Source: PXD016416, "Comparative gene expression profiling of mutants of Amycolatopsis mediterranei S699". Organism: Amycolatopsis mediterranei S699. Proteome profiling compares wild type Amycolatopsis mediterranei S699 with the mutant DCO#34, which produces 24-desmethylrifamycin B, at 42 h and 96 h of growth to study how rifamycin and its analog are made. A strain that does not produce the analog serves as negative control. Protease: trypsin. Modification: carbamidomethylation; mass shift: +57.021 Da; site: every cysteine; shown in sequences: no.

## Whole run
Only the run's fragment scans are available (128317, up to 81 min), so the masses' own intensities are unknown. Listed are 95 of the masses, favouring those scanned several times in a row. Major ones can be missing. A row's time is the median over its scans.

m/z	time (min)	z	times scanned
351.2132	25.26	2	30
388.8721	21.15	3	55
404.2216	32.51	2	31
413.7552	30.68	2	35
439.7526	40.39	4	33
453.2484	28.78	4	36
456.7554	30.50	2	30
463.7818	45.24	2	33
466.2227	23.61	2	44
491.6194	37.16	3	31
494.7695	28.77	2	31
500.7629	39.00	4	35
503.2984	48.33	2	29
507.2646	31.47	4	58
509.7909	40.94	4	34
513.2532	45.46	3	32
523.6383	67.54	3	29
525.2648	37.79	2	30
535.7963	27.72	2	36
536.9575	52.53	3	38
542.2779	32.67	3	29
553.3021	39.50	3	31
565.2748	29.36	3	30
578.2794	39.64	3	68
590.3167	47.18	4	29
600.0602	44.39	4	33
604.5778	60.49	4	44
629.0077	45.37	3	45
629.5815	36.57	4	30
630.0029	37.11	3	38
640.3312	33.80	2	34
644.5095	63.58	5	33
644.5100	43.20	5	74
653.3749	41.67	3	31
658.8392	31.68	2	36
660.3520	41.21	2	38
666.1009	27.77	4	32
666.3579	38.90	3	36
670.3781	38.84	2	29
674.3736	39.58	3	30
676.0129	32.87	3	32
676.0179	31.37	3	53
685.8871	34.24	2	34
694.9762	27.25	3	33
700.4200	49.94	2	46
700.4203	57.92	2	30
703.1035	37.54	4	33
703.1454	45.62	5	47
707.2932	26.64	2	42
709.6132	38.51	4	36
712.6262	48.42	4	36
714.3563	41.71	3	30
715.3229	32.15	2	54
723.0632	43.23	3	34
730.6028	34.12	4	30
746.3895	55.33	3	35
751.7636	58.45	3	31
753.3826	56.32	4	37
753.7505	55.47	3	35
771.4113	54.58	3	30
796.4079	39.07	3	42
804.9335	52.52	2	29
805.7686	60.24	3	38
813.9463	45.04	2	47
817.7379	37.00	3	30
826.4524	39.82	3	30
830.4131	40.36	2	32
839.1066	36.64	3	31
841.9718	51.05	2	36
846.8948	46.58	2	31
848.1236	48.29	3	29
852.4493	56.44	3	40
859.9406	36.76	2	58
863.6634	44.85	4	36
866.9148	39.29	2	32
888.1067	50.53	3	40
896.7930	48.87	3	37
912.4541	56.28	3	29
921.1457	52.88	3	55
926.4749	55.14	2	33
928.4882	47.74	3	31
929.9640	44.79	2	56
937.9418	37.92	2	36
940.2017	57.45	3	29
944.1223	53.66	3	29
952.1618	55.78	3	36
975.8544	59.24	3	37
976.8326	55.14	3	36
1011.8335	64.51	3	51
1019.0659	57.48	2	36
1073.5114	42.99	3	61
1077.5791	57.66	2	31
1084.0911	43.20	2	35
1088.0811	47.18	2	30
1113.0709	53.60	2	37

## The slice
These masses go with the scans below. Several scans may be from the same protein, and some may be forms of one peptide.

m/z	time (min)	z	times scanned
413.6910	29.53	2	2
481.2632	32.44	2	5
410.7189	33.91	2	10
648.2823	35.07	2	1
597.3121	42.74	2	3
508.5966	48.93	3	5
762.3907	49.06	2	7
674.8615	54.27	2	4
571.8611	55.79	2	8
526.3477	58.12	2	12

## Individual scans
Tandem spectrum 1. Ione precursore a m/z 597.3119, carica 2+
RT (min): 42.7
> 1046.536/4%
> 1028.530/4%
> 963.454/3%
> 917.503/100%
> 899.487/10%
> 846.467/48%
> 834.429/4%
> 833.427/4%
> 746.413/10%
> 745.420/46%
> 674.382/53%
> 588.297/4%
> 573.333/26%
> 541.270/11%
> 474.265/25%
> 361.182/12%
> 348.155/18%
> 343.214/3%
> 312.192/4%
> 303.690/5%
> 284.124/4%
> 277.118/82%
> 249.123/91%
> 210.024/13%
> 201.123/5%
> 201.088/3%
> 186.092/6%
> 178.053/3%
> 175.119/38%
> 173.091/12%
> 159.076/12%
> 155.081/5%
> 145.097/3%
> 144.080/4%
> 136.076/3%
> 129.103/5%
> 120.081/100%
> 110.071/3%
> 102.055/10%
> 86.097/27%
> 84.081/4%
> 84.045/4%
Interpreted peaks: 175.119 = y1, 361.182 = y3, 474.265 = y4, 573.333 = y5, 674.382 = y6, 745.420 = y7, 846.467 = y8, 917.503 = y9, 1046.536 = y10, 277.118 = b2, 348.155 = b3, 899.487 = y9-H2O, 1028.530 = y10-H2O, 249.123 = a2, 145.097 = internal-AT-CO, 155.081 = internal-AT-H2O, 173.091 = internal-AT, 201.088 = internal-EA, 201.123 = internal-TV, 84.045 = imm E-H2O, 86.097 = imm L/I, 102.055 = imm E, 120.081 = imm F
ID: FEATATVIADR - very high

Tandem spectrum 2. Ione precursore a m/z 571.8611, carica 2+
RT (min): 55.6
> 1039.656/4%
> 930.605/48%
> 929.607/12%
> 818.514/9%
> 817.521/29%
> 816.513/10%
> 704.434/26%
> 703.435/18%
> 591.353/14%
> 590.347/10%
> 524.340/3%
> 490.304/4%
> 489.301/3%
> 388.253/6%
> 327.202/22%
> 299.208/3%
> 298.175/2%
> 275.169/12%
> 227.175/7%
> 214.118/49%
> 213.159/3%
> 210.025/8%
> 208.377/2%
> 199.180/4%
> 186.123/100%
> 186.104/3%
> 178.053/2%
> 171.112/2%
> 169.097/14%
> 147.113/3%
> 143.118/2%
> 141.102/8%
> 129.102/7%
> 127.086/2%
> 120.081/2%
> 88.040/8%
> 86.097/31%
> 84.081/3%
Interpreted peaks: 147.113 = y1, 275.169 = y3, 388.253 = y4, 489.301 = y5, 590.347 = y6, 703.435 = y7, 816.513 = y8, 929.607 = y9, 214.118 = b2, 327.202 = b3, 129.102 = y1-H2O, 186.123 = a2, 299.208 = a3, 143.118 = internal-IG-CO, 171.112 = internal-IG, 199.180 = internal-LL-CO, 213.159 = internal-VL, 227.175 = internal-LL, 84.081 = imm K-NH3, 86.097 = imm L/I
ID: NVLLLTTIGAK - very high

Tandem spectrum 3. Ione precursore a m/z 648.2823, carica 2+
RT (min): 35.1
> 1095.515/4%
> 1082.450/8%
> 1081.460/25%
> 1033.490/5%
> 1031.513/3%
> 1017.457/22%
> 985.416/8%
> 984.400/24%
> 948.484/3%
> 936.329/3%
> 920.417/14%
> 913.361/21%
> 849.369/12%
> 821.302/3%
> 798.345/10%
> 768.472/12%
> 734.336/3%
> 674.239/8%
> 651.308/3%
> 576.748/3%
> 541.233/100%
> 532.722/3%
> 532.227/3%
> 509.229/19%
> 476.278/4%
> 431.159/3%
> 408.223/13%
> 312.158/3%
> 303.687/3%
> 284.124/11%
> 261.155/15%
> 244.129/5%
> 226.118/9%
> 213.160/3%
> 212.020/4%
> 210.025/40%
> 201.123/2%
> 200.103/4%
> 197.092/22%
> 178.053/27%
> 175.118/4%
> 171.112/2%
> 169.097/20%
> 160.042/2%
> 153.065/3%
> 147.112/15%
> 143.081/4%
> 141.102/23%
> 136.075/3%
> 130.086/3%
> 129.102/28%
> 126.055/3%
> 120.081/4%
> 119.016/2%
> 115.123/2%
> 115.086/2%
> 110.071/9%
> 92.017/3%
Interpreted peaks: 147.112 = y1, 261.155 = y2, 408.223 = y3, 651.308 = y5, 798.345 = y6, 984.400 = y8, 1081.460 = y9, 541.233 = y9²⁺, 576.748 = y10²⁺, 312.158 = b3, 129.102 = y1-H2O, 130.086 = y1-NH3, 244.129 = y2-NH3, 849.369 = y7-CH4SO, 1017.457 = y9-CH4SO, 532.227 = y9-H2O²⁺, 532.722 = y9-NH3²⁺, 197.092 = b2-H2O, 141.102 = internal-AP-CO, 169.097 = internal-AP, 284.124 = internal-PAD, 431.159 = internal-PADM(ox), 674.239 = internal-PADM(ox)NE, 120.081 = imm F
ID: (ac)-TAPADM(ox)NEFNK - very high

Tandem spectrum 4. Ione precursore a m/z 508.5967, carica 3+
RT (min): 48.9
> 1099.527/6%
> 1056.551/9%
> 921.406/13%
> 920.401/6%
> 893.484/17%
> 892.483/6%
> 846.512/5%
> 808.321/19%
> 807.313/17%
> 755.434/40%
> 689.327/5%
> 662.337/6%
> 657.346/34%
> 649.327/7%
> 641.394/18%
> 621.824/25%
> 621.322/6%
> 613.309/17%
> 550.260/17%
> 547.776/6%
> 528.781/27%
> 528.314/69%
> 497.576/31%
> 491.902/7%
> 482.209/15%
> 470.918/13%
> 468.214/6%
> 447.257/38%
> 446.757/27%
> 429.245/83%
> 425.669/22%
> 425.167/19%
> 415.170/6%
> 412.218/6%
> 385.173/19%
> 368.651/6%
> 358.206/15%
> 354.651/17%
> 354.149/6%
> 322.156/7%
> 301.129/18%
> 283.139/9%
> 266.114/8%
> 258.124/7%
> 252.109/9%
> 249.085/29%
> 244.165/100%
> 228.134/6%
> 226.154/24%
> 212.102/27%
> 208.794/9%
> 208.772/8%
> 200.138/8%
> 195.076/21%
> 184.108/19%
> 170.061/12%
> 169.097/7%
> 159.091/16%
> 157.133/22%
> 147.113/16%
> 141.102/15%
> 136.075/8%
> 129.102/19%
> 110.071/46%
Interpreted peaks: 147.113 = y1, 244.165 = y2, 358.206 = y3, 429.245 = y4, 528.314 = y5, 641.394 = y6, 755.434 = y7, 892.483 = y8, 446.757 = y8²⁺, 621.322 = y10²⁺, 212.102 = b2, 283.139 = b3, 385.173 = b6²⁺, 689.327 = b12²⁺, 129.102 = y1-H2O, 226.154 = y2-H2O, 412.218 = y4-NH3, 195.076 = b2-NH3, 266.114 = b3-NH3, 184.108 = a2, 141.102 = internal-PA-CO, 169.097 = internal-PA, 200.138 = internal-NL-CO, 228.134 = internal-NL, 252.109 = internal-HN, 258.124 = internal-AW, 301.129 = internal-YH, 415.170 = internal-YHN, 110.071 = imm H, 136.075 = imm Y, 159.091 = imm W
ID: NPAWYHNLVANPK - very high

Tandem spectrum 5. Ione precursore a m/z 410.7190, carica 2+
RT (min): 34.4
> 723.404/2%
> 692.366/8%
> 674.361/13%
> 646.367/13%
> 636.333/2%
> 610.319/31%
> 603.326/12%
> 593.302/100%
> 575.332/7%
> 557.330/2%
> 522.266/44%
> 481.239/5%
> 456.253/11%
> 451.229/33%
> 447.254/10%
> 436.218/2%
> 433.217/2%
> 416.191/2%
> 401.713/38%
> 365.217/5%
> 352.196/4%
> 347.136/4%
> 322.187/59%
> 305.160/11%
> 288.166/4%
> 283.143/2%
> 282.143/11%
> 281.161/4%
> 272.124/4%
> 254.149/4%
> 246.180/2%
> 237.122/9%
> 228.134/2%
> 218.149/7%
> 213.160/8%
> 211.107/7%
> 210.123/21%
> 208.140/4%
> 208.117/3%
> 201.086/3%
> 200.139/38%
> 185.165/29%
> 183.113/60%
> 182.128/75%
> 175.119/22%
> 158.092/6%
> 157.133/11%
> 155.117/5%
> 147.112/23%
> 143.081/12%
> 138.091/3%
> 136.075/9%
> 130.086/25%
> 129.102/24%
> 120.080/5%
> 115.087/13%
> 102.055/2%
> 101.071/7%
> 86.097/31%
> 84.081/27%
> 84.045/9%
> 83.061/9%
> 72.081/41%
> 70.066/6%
Interpreted peaks: 175.119 = y1, 322.187 = y2, 451.229 = y3, 522.266 = y4, 593.302 = y5, 692.366 = y6, 228.134 = b2, 158.092 = y1-NH3, 305.160 = y2-NH3, 433.217 = y3-H2O, 674.361 = y6-H2O, 210.123 = b2-H2O, 211.107 = b2-NH3, 281.161 = b3-H2O, 282.143 = b3-NH3, 352.196 = b4-H2O, 481.239 = b5-H2O, 101.071 = a1, 200.139 = a2, 401.713 = precursor-H2O²⁺, 115.087 = internal-AA-CO, 143.081 = internal-AA, 201.086 = internal-AE, 272.124 = internal-AAE, 72.081 = imm V, 84.045 = imm E-H2O, 102.055 = imm E, 120.080 = imm F
ID: QVAAEFR - very high

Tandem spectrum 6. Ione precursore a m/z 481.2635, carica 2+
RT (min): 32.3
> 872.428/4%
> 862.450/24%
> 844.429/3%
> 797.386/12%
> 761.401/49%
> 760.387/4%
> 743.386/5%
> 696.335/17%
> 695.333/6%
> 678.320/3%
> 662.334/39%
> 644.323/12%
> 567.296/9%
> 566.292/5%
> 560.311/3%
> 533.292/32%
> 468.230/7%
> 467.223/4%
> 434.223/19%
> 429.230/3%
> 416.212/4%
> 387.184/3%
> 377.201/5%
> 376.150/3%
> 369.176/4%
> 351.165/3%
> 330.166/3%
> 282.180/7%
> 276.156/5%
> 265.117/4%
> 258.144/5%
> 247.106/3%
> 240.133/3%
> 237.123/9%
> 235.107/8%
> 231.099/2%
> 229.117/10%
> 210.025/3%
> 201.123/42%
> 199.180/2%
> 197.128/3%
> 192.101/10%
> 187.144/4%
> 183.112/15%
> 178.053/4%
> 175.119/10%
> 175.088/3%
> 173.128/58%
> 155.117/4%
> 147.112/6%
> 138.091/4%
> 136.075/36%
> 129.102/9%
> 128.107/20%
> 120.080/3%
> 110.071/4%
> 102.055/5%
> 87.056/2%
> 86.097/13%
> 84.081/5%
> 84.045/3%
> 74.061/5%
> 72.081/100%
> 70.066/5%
Interpreted peaks: 147.112 = y1, 276.156 = y2, 377.201 = y3, 434.223 = y4, 533.292 = y5, 662.334 = y6, 761.401 = y7, 862.450 = y8, 201.123 = b2, 429.230 = b4, 129.102 = y1-H2O, 258.144 = y2-H2O, 416.212 = y4-H2O, 644.323 = y6-H2O, 743.386 = y7-H2O, 183.112 = b2-H2O, 282.180 = b3-H2O, 173.128 = a2, 229.117 = internal-VE, 231.099 = internal-TE, 330.166 = internal-TVE, 387.184 = internal-EVGT, 72.081 = imm V, 74.061 = imm T, 84.045 = imm E-H2O, 84.081 = imm K-NH3, 102.055 = imm E
ID: VTVEVGTEK - very high

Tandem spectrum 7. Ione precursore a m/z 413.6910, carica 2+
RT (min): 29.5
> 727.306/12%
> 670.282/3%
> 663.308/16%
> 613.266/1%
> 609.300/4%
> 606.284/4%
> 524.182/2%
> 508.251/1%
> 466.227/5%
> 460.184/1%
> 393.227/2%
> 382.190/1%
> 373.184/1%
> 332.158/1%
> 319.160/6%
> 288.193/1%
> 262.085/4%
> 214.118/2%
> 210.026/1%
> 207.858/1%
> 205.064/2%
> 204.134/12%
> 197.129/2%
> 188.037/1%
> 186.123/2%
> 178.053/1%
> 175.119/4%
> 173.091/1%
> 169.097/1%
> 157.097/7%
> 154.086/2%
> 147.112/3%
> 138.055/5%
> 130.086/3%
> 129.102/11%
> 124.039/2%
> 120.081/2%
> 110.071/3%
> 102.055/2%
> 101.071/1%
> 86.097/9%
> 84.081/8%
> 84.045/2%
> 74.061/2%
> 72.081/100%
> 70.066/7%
Interpreted peaks: 147.112 = y1, 204.134 = y2, 319.160 = y3, 466.227 = y4, 613.266 = y5, 670.282 = y6, 727.306 = y7, 157.097 = b2, 214.118 = b3, 130.086 = y1-NH3, 606.284 = y6-CH4SO, 663.308 = y7-CH4SO, 129.102 = a2, 186.123 = a3, 205.064 = internal-GM(ox), 262.085 = internal-GGM(ox), 72.081 = imm V, 84.081 = imm K-NH3, 120.081 = imm F
ID: VGGM(ox)FDGK - very high

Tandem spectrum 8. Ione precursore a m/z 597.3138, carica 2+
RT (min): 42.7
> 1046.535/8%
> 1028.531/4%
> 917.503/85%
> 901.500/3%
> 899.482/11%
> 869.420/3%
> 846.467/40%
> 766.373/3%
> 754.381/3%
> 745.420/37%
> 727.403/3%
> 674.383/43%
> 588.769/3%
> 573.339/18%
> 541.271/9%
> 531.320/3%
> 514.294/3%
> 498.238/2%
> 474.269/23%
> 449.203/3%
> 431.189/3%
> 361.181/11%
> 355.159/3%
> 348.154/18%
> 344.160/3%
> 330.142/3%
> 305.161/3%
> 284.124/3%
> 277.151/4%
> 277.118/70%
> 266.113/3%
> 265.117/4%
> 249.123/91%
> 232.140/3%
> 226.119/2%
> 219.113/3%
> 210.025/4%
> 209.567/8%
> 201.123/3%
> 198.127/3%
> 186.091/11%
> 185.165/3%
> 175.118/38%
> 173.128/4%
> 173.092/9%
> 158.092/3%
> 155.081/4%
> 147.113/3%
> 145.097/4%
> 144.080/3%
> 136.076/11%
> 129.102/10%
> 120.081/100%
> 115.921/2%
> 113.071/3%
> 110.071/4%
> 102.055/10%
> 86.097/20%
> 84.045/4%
Same precursor as scan 1 and at about the same time. Recurring here: scan 1's y3, y4, y5, y6, y7, y8, y9 and y10.
Interpreted peaks: 175.118 = y1, 361.181 = y3, 474.269 = y4, 573.339 = y5, 674.383 = y6, 745.420 = y7, 846.467 = y8, 917.503 = y9, 1046.535 = y10, 277.118 = b2, 348.154 = b3, 449.203 = b4, 158.092 = y1-NH3, 344.160 = y3-NH3, 727.403 = y7-H2O, 1028.531 = y10-H2O, 330.142 = b3-H2O, 431.189 = b4-H2O, 249.123 = a2, 145.097 = internal-AT-CO, 155.081 = internal-AT-H2O, 173.092 = internal-AT, 173.128 = internal-TV-CO, 201.123 = internal-TV, 84.045 = imm E-H2O, 86.097 = imm L/I, 102.055 = imm E, 120.081 = imm F
ID: FEATATVIADR - very high

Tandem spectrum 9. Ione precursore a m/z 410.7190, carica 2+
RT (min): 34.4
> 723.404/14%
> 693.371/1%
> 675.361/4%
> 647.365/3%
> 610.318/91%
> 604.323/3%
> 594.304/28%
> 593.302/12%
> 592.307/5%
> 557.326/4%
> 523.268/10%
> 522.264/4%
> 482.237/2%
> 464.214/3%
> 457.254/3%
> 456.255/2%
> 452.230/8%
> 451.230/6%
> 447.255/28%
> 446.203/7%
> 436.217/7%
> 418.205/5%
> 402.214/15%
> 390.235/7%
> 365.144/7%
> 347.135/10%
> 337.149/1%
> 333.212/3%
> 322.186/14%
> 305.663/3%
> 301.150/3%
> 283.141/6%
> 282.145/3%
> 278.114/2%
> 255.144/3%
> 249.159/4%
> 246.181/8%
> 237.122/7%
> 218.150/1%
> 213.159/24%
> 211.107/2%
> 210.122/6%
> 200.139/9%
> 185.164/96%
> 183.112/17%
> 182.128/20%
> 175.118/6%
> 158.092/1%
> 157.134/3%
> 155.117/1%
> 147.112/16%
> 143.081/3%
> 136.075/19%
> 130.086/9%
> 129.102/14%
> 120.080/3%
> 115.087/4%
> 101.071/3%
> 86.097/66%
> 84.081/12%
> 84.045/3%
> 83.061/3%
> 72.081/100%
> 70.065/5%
Same precursor as scan 5 and at about the same time. The peaks in common include scan 5's y1, y2, y3, y4 and y5.
Interpreted peaks: 175.118 = y1, 322.186 = y2, 451.230 = y3, 522.264 = y4, 593.302 = y5, 158.092 = y1-NH3, 210.122 = b2-H2O, 211.107 = b2-NH3, 282.145 = b3-NH3, 101.071 = a1, 200.139 = a2, 72.081 = imm V, 84.045 = imm E-H2O, 120.080 = imm F
ID: QVAAEFR - very high

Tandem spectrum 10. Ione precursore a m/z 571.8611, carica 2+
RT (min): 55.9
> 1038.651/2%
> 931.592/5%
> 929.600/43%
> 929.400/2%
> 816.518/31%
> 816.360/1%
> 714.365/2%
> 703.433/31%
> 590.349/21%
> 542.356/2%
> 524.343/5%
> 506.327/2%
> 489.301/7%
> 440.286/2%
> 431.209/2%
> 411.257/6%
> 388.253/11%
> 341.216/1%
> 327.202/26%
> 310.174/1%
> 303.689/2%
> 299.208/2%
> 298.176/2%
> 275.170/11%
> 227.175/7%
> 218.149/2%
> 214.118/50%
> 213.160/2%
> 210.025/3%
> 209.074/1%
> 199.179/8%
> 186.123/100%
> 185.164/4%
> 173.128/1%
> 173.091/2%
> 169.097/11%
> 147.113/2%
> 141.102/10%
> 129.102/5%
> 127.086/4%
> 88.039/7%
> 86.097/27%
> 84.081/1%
The same precursor as scan 2 and at about the same time. The peaks in common include that scan's y1, y3, y4, y5, y6, y7, y8 and y9.
Interpreted peaks: 147.113 = y1, 218.149 = y2, 275.170 = y3, 388.253 = y4, 489.301 = y5, 590.349 = y6, 703.433 = y7, 816.518 = y8, 929.600 = y9, 214.118 = b2, 327.202 = b3, 440.286 = b4, 129.102 = y1-H2O, 506.327 = y10-NH3²⁺, 310.174 = b3-NH3, 186.123 = a2, 299.208 = a3, 185.164 = internal-VL-CO, 199.179 = internal-LL-CO, 213.160 = internal-VL, 227.175 = internal-LL, 84.081 = imm K-NH3, 86.097 = imm L/I
ID: NVLLLTTIGAK - very high

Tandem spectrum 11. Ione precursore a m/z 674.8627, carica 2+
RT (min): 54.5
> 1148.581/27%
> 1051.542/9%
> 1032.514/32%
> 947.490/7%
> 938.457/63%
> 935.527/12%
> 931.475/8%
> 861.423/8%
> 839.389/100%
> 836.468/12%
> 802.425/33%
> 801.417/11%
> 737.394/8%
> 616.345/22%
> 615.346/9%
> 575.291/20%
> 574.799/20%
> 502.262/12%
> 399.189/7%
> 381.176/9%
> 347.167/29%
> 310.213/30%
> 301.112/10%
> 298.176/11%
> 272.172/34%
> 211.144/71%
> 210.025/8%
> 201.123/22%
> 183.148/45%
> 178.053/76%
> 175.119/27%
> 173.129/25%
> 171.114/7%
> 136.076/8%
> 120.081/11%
Interpreted peaks: 175.119 = y1, 347.167 = y3, 839.389 = y7, 938.457 = y8, 1051.542 = y9, 574.799 = y10²⁺, 201.123 = b2, 298.176 = b3, 173.129 = a2, 183.148 = internal-PL-CO, 211.144 = internal-PL, 310.213 = internal-PLV, 136.076 = imm Y
ID: LSPLVYTLDGDR - very high

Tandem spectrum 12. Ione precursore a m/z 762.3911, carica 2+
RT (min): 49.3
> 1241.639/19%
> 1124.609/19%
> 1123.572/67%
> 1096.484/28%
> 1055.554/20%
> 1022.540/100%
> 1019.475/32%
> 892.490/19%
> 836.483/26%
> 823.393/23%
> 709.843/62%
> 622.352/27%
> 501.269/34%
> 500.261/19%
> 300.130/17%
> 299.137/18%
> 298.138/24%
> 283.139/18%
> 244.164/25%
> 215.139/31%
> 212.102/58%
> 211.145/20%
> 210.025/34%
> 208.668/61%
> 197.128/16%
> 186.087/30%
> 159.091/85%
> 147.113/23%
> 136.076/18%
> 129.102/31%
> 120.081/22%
Same neutral mass as scan 4, in a different charge state and at about the same time. Shared peaks include scan 4's b2, b3, y1, y2 and y8.
Interpreted peaks: 147.113 = y1, 244.164 = y2, 892.490 = y8, 1055.554 = y9, 1241.639 = y10, 212.102 = b2, 283.139 = b3, 129.102 = y1-H2O, 136.076 = imm Y, 159.091 = imm W
ID: NPAWYHNLVANPK - very high

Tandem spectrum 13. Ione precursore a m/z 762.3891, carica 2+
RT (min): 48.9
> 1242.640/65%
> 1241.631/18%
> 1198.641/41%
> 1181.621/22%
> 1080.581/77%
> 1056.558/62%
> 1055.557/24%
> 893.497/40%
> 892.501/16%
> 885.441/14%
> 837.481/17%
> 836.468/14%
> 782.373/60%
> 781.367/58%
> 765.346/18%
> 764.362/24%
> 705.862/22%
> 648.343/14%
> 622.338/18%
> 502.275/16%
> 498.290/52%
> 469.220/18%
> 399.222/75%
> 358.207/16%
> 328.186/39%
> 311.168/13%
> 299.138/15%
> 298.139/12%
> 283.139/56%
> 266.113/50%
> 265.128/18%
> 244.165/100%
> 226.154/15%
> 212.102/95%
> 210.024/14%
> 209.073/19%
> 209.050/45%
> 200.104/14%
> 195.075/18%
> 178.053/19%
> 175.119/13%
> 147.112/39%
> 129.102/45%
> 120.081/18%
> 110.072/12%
Same precursor as scan 12 and at about the same time. The peaks in common include scan 12's b2, b3, y1, y2, y8, y9 and y10.
Interpreted peaks: 147.112 = y1, 244.165 = y2, 358.207 = y3, 892.501 = y8, 1055.557 = y9, 1241.631 = y10, 212.102 = b2, 283.139 = b3, 469.220 = b4, 129.102 = y1-H2O, 226.154 = y2-H2O, 195.075 = b2-NH3, 265.128 = b3-H2O, 266.113 = b3-NH3, 110.072 = imm H
ID: NPAWYHNLVANPK - very high

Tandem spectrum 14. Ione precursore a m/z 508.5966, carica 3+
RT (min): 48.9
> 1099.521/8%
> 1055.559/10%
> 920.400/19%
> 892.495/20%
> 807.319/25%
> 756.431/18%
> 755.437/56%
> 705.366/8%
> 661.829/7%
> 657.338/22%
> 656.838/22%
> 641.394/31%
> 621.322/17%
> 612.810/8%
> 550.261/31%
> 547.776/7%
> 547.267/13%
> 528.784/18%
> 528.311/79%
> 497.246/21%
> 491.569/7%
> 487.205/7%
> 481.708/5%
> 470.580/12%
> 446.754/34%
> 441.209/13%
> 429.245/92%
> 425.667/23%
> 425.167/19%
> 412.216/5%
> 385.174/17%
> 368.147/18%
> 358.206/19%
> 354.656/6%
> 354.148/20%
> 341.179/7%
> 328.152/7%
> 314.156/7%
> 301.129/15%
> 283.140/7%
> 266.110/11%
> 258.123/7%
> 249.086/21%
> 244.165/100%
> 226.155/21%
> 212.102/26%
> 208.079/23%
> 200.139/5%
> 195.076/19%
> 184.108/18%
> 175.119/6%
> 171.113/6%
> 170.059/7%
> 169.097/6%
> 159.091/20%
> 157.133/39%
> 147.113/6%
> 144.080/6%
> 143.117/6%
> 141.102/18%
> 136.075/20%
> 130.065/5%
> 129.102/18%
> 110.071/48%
The same precursor as scan 4 and at about the same time. Shared peaks include scan 4's y3, y4, y5, y6, y7, y8, y8²⁺ and y10²⁺.
Interpreted peaks: 147.113 = y1, 244.165 = y2, 358.206 = y3, 429.245 = y4, 528.311 = y5, 641.394 = y6, 755.437 = y7, 892.495 = y8, 446.754 = y8²⁺, 1055.559 = y9, 621.322 = y10²⁺, 656.838 = y11²⁺, 705.366 = y12²⁺, 470.580 = y12³⁺, 212.102 = b2, 283.140 = b3, 385.174 = b6²⁺, 129.102 = y1-H2O, 226.155 = y2-H2O, 341.179 = y3-NH3, 412.216 = y4-NH3, 612.810 = y10-NH3²⁺, 195.076 = b2-NH3, 266.110 = b3-NH3, 184.108 = a2, 141.102 = internal-PA-CO, 143.117 = internal-VA-CO, 169.097 = internal-PA, 171.113 = internal-VA, 258.123 = internal-AW, 301.129 = internal-YH, 487.205 = internal-WYH, 110.071 = imm H, 136.075 = imm Y, 159.091 = imm W, 657.338 = y11²⁺+i
ID: NPAWYHNLVANPK - very high

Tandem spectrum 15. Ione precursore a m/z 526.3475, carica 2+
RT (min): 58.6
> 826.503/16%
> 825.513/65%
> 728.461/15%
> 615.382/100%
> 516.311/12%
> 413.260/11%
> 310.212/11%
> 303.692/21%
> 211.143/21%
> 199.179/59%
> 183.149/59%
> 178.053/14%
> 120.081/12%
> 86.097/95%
Interpreted peaks: 516.311 = y4, 615.382 = y5, 728.461 = y6, 825.513 = y7, 413.260 = y7²⁺, 199.179 = a2, 183.149 = internal-IP-CO, 211.143 = internal-IP, 310.212 = internal-PIV, 86.097 = imm L/I
ID: LIPIVVLER - very high

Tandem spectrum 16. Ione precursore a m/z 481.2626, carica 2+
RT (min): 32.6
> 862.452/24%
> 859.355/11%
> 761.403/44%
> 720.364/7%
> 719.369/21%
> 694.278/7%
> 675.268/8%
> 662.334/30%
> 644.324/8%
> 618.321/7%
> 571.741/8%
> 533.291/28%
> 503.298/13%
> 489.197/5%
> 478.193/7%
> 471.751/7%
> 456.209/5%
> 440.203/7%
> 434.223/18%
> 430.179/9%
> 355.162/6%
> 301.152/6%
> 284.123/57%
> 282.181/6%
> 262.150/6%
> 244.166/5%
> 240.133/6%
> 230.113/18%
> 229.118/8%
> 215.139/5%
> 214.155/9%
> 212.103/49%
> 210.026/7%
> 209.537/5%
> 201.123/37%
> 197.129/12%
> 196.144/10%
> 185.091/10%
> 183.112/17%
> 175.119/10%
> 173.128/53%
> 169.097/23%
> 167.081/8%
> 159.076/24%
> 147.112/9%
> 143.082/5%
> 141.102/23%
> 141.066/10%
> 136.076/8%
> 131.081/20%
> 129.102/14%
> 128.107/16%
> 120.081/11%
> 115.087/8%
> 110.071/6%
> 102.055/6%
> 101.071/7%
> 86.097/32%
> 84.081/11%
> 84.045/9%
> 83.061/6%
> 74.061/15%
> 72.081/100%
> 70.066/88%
Same precursor as scan 6 and at about the same time. Recurring here: scan 6's b2, y1, y4, y5, y6, y7 and y8.
Interpreted peaks: 147.112 = y1, 434.223 = y4, 533.291 = y5, 662.334 = y6, 761.403 = y7, 862.452 = y8, 201.123 = b2, 129.102 = y1-H2O, 644.324 = y6-H2O, 183.112 = b2-H2O, 282.181 = b3-H2O, 173.128 = a2, 72.081 = imm V, 74.061 = imm T, 84.045 = imm E-H2O, 84.081 = imm K-NH3, 102.055 = imm E
ID: VTVEVGTEK - very high

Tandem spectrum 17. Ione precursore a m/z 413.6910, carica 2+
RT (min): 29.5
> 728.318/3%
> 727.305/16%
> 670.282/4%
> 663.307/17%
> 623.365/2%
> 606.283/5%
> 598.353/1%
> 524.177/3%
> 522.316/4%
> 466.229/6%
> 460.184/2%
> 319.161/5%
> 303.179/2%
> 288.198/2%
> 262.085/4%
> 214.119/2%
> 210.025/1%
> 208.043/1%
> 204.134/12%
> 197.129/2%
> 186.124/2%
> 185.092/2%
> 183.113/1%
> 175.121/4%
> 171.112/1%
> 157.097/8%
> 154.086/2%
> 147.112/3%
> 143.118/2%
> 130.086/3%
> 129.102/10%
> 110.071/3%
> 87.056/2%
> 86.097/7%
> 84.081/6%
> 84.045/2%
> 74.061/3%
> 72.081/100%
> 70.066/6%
The same precursor as scan 7 and at about the same time. The peaks in common include that scan's b2, b3, y1, y2, y3, y4, y6 and y7.
Interpreted peaks: 147.112 = y1, 204.134 = y2, 319.161 = y3, 466.229 = y4, 670.282 = y6, 727.305 = y7, 157.097 = b2, 214.119 = b3, 130.086 = y1-NH3, 606.283 = y6-CH4SO, 663.307 = y7-CH4SO, 129.102 = a2, 186.124 = a3, 262.085 = internal-GGM(ox), 72.081 = imm V, 84.081 = imm K-NH3
ID: VGGM(ox)FDGK - very high

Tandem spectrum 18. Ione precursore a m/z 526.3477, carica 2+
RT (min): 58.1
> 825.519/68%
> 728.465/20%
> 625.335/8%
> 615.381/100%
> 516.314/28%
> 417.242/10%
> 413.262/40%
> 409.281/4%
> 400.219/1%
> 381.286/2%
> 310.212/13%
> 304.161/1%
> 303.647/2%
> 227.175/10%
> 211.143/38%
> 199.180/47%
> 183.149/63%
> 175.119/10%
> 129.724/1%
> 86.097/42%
Same precursor as scan 15. The peaks in common include scan 15's y4, y5, y6, y7 and y7²⁺.
Interpreted peaks: 175.119 = y1, 304.161 = y2, 417.242 = y3, 516.314 = y4, 615.381 = y5, 728.465 = y6, 825.519 = y7, 413.262 = y7²⁺, 227.175 = b2, 400.219 = y3-NH3, 199.180 = a2, 183.149 = internal-IP-CO, 211.143 = internal-IP, 310.212 = internal-PIV, 409.281 = internal-PIVV, 86.097 = imm L/I
ID: LIPIVVLER - very high

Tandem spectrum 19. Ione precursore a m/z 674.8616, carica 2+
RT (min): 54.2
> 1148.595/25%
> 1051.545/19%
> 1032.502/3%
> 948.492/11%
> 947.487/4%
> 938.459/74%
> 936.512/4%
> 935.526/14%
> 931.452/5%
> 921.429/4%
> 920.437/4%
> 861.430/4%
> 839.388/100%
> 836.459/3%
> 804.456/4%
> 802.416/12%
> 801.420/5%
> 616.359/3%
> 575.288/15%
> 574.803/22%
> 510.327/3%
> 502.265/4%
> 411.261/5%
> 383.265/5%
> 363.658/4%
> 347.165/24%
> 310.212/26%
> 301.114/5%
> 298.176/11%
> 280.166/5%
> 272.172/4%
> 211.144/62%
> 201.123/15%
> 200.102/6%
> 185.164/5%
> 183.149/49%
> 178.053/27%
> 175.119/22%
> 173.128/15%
The same precursor as scan 11 and at about the same time. Shared peaks include that scan's b2, b3, y1, y3, y7, y8, y9 and y10²⁺.
Interpreted peaks: 175.119 = y1, 347.165 = y3, 575.288 = y5, 839.388 = y7, 938.459 = y8, 1051.545 = y9, 1148.595 = y10, 574.803 = y10²⁺, 201.123 = b2, 298.176 = b3, 411.261 = b4, 510.327 = b5, 920.437 = y8-H2O, 921.429 = y8-NH3, 280.166 = b3-H2O, 173.128 = a2, 383.265 = a4, 183.149 = internal-PL-CO, 211.144 = internal-PL, 310.212 = internal-PLV
ID: LSPLVYTLDGDR - very high

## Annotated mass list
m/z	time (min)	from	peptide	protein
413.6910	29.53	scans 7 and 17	VGGM(ox)FDGK	Nitroreductase family deazaflavin-dependent oxidoreductase (A0A9R0P642)
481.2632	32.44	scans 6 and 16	VTVEVGTEK	Nitroreductase family deazaflavin-dependent oxidoreductase (A0A9R0P642)
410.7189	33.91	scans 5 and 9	QVAAEFR	Nitroreductase family deazaflavin-dependent oxidoreductase (A0A9R0P642)
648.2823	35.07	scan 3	(ac)-TAPADM(ox)NEFNK	Nitroreductase family deazaflavin-dependent oxidoreductase (A0A9R0P642)
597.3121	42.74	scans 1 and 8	FEATATVIADR	Nitroreductase family deazaflavin-dependent oxidoreductase (A0A9R0P642)
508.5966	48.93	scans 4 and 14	NPAWYHNLVANPK	Nitroreductase family deazaflavin-dependent oxidoreductase (A0A9R0P642)
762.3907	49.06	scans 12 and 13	NPAWYHNLVANPK	Nitroreductase family deazaflavin-dependent oxidoreductase (A0A9R0P642)
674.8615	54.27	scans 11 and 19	LSPLVYTLDGDR	Nitroreductase family deazaflavin-dependent oxidoreductase (A0A9R0P642)
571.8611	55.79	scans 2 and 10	NVLLLTTIGAK	Nitroreductase family deazaflavin-dependent oxidoreductase (A0A9R0P642)
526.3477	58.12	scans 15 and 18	LIPIVVLER	Nitroreductase family deazaflavin-dependent oxidoreductase (A0A9R0P642)

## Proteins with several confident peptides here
- Scans 1, 2, 3, 4, 5, 6, 7, 8, 9, 10, 11, 12, 13, 14, 15, 16, 17, 18 and 19: 9 peptides of Nitroreductase family deazaflavin-dependent oxidoreductase (RAM_42925, A0A9R0P642). These scans cover residues 2-19, 25-43, 49-60, 73-105 and 132-140 of its 140 residues.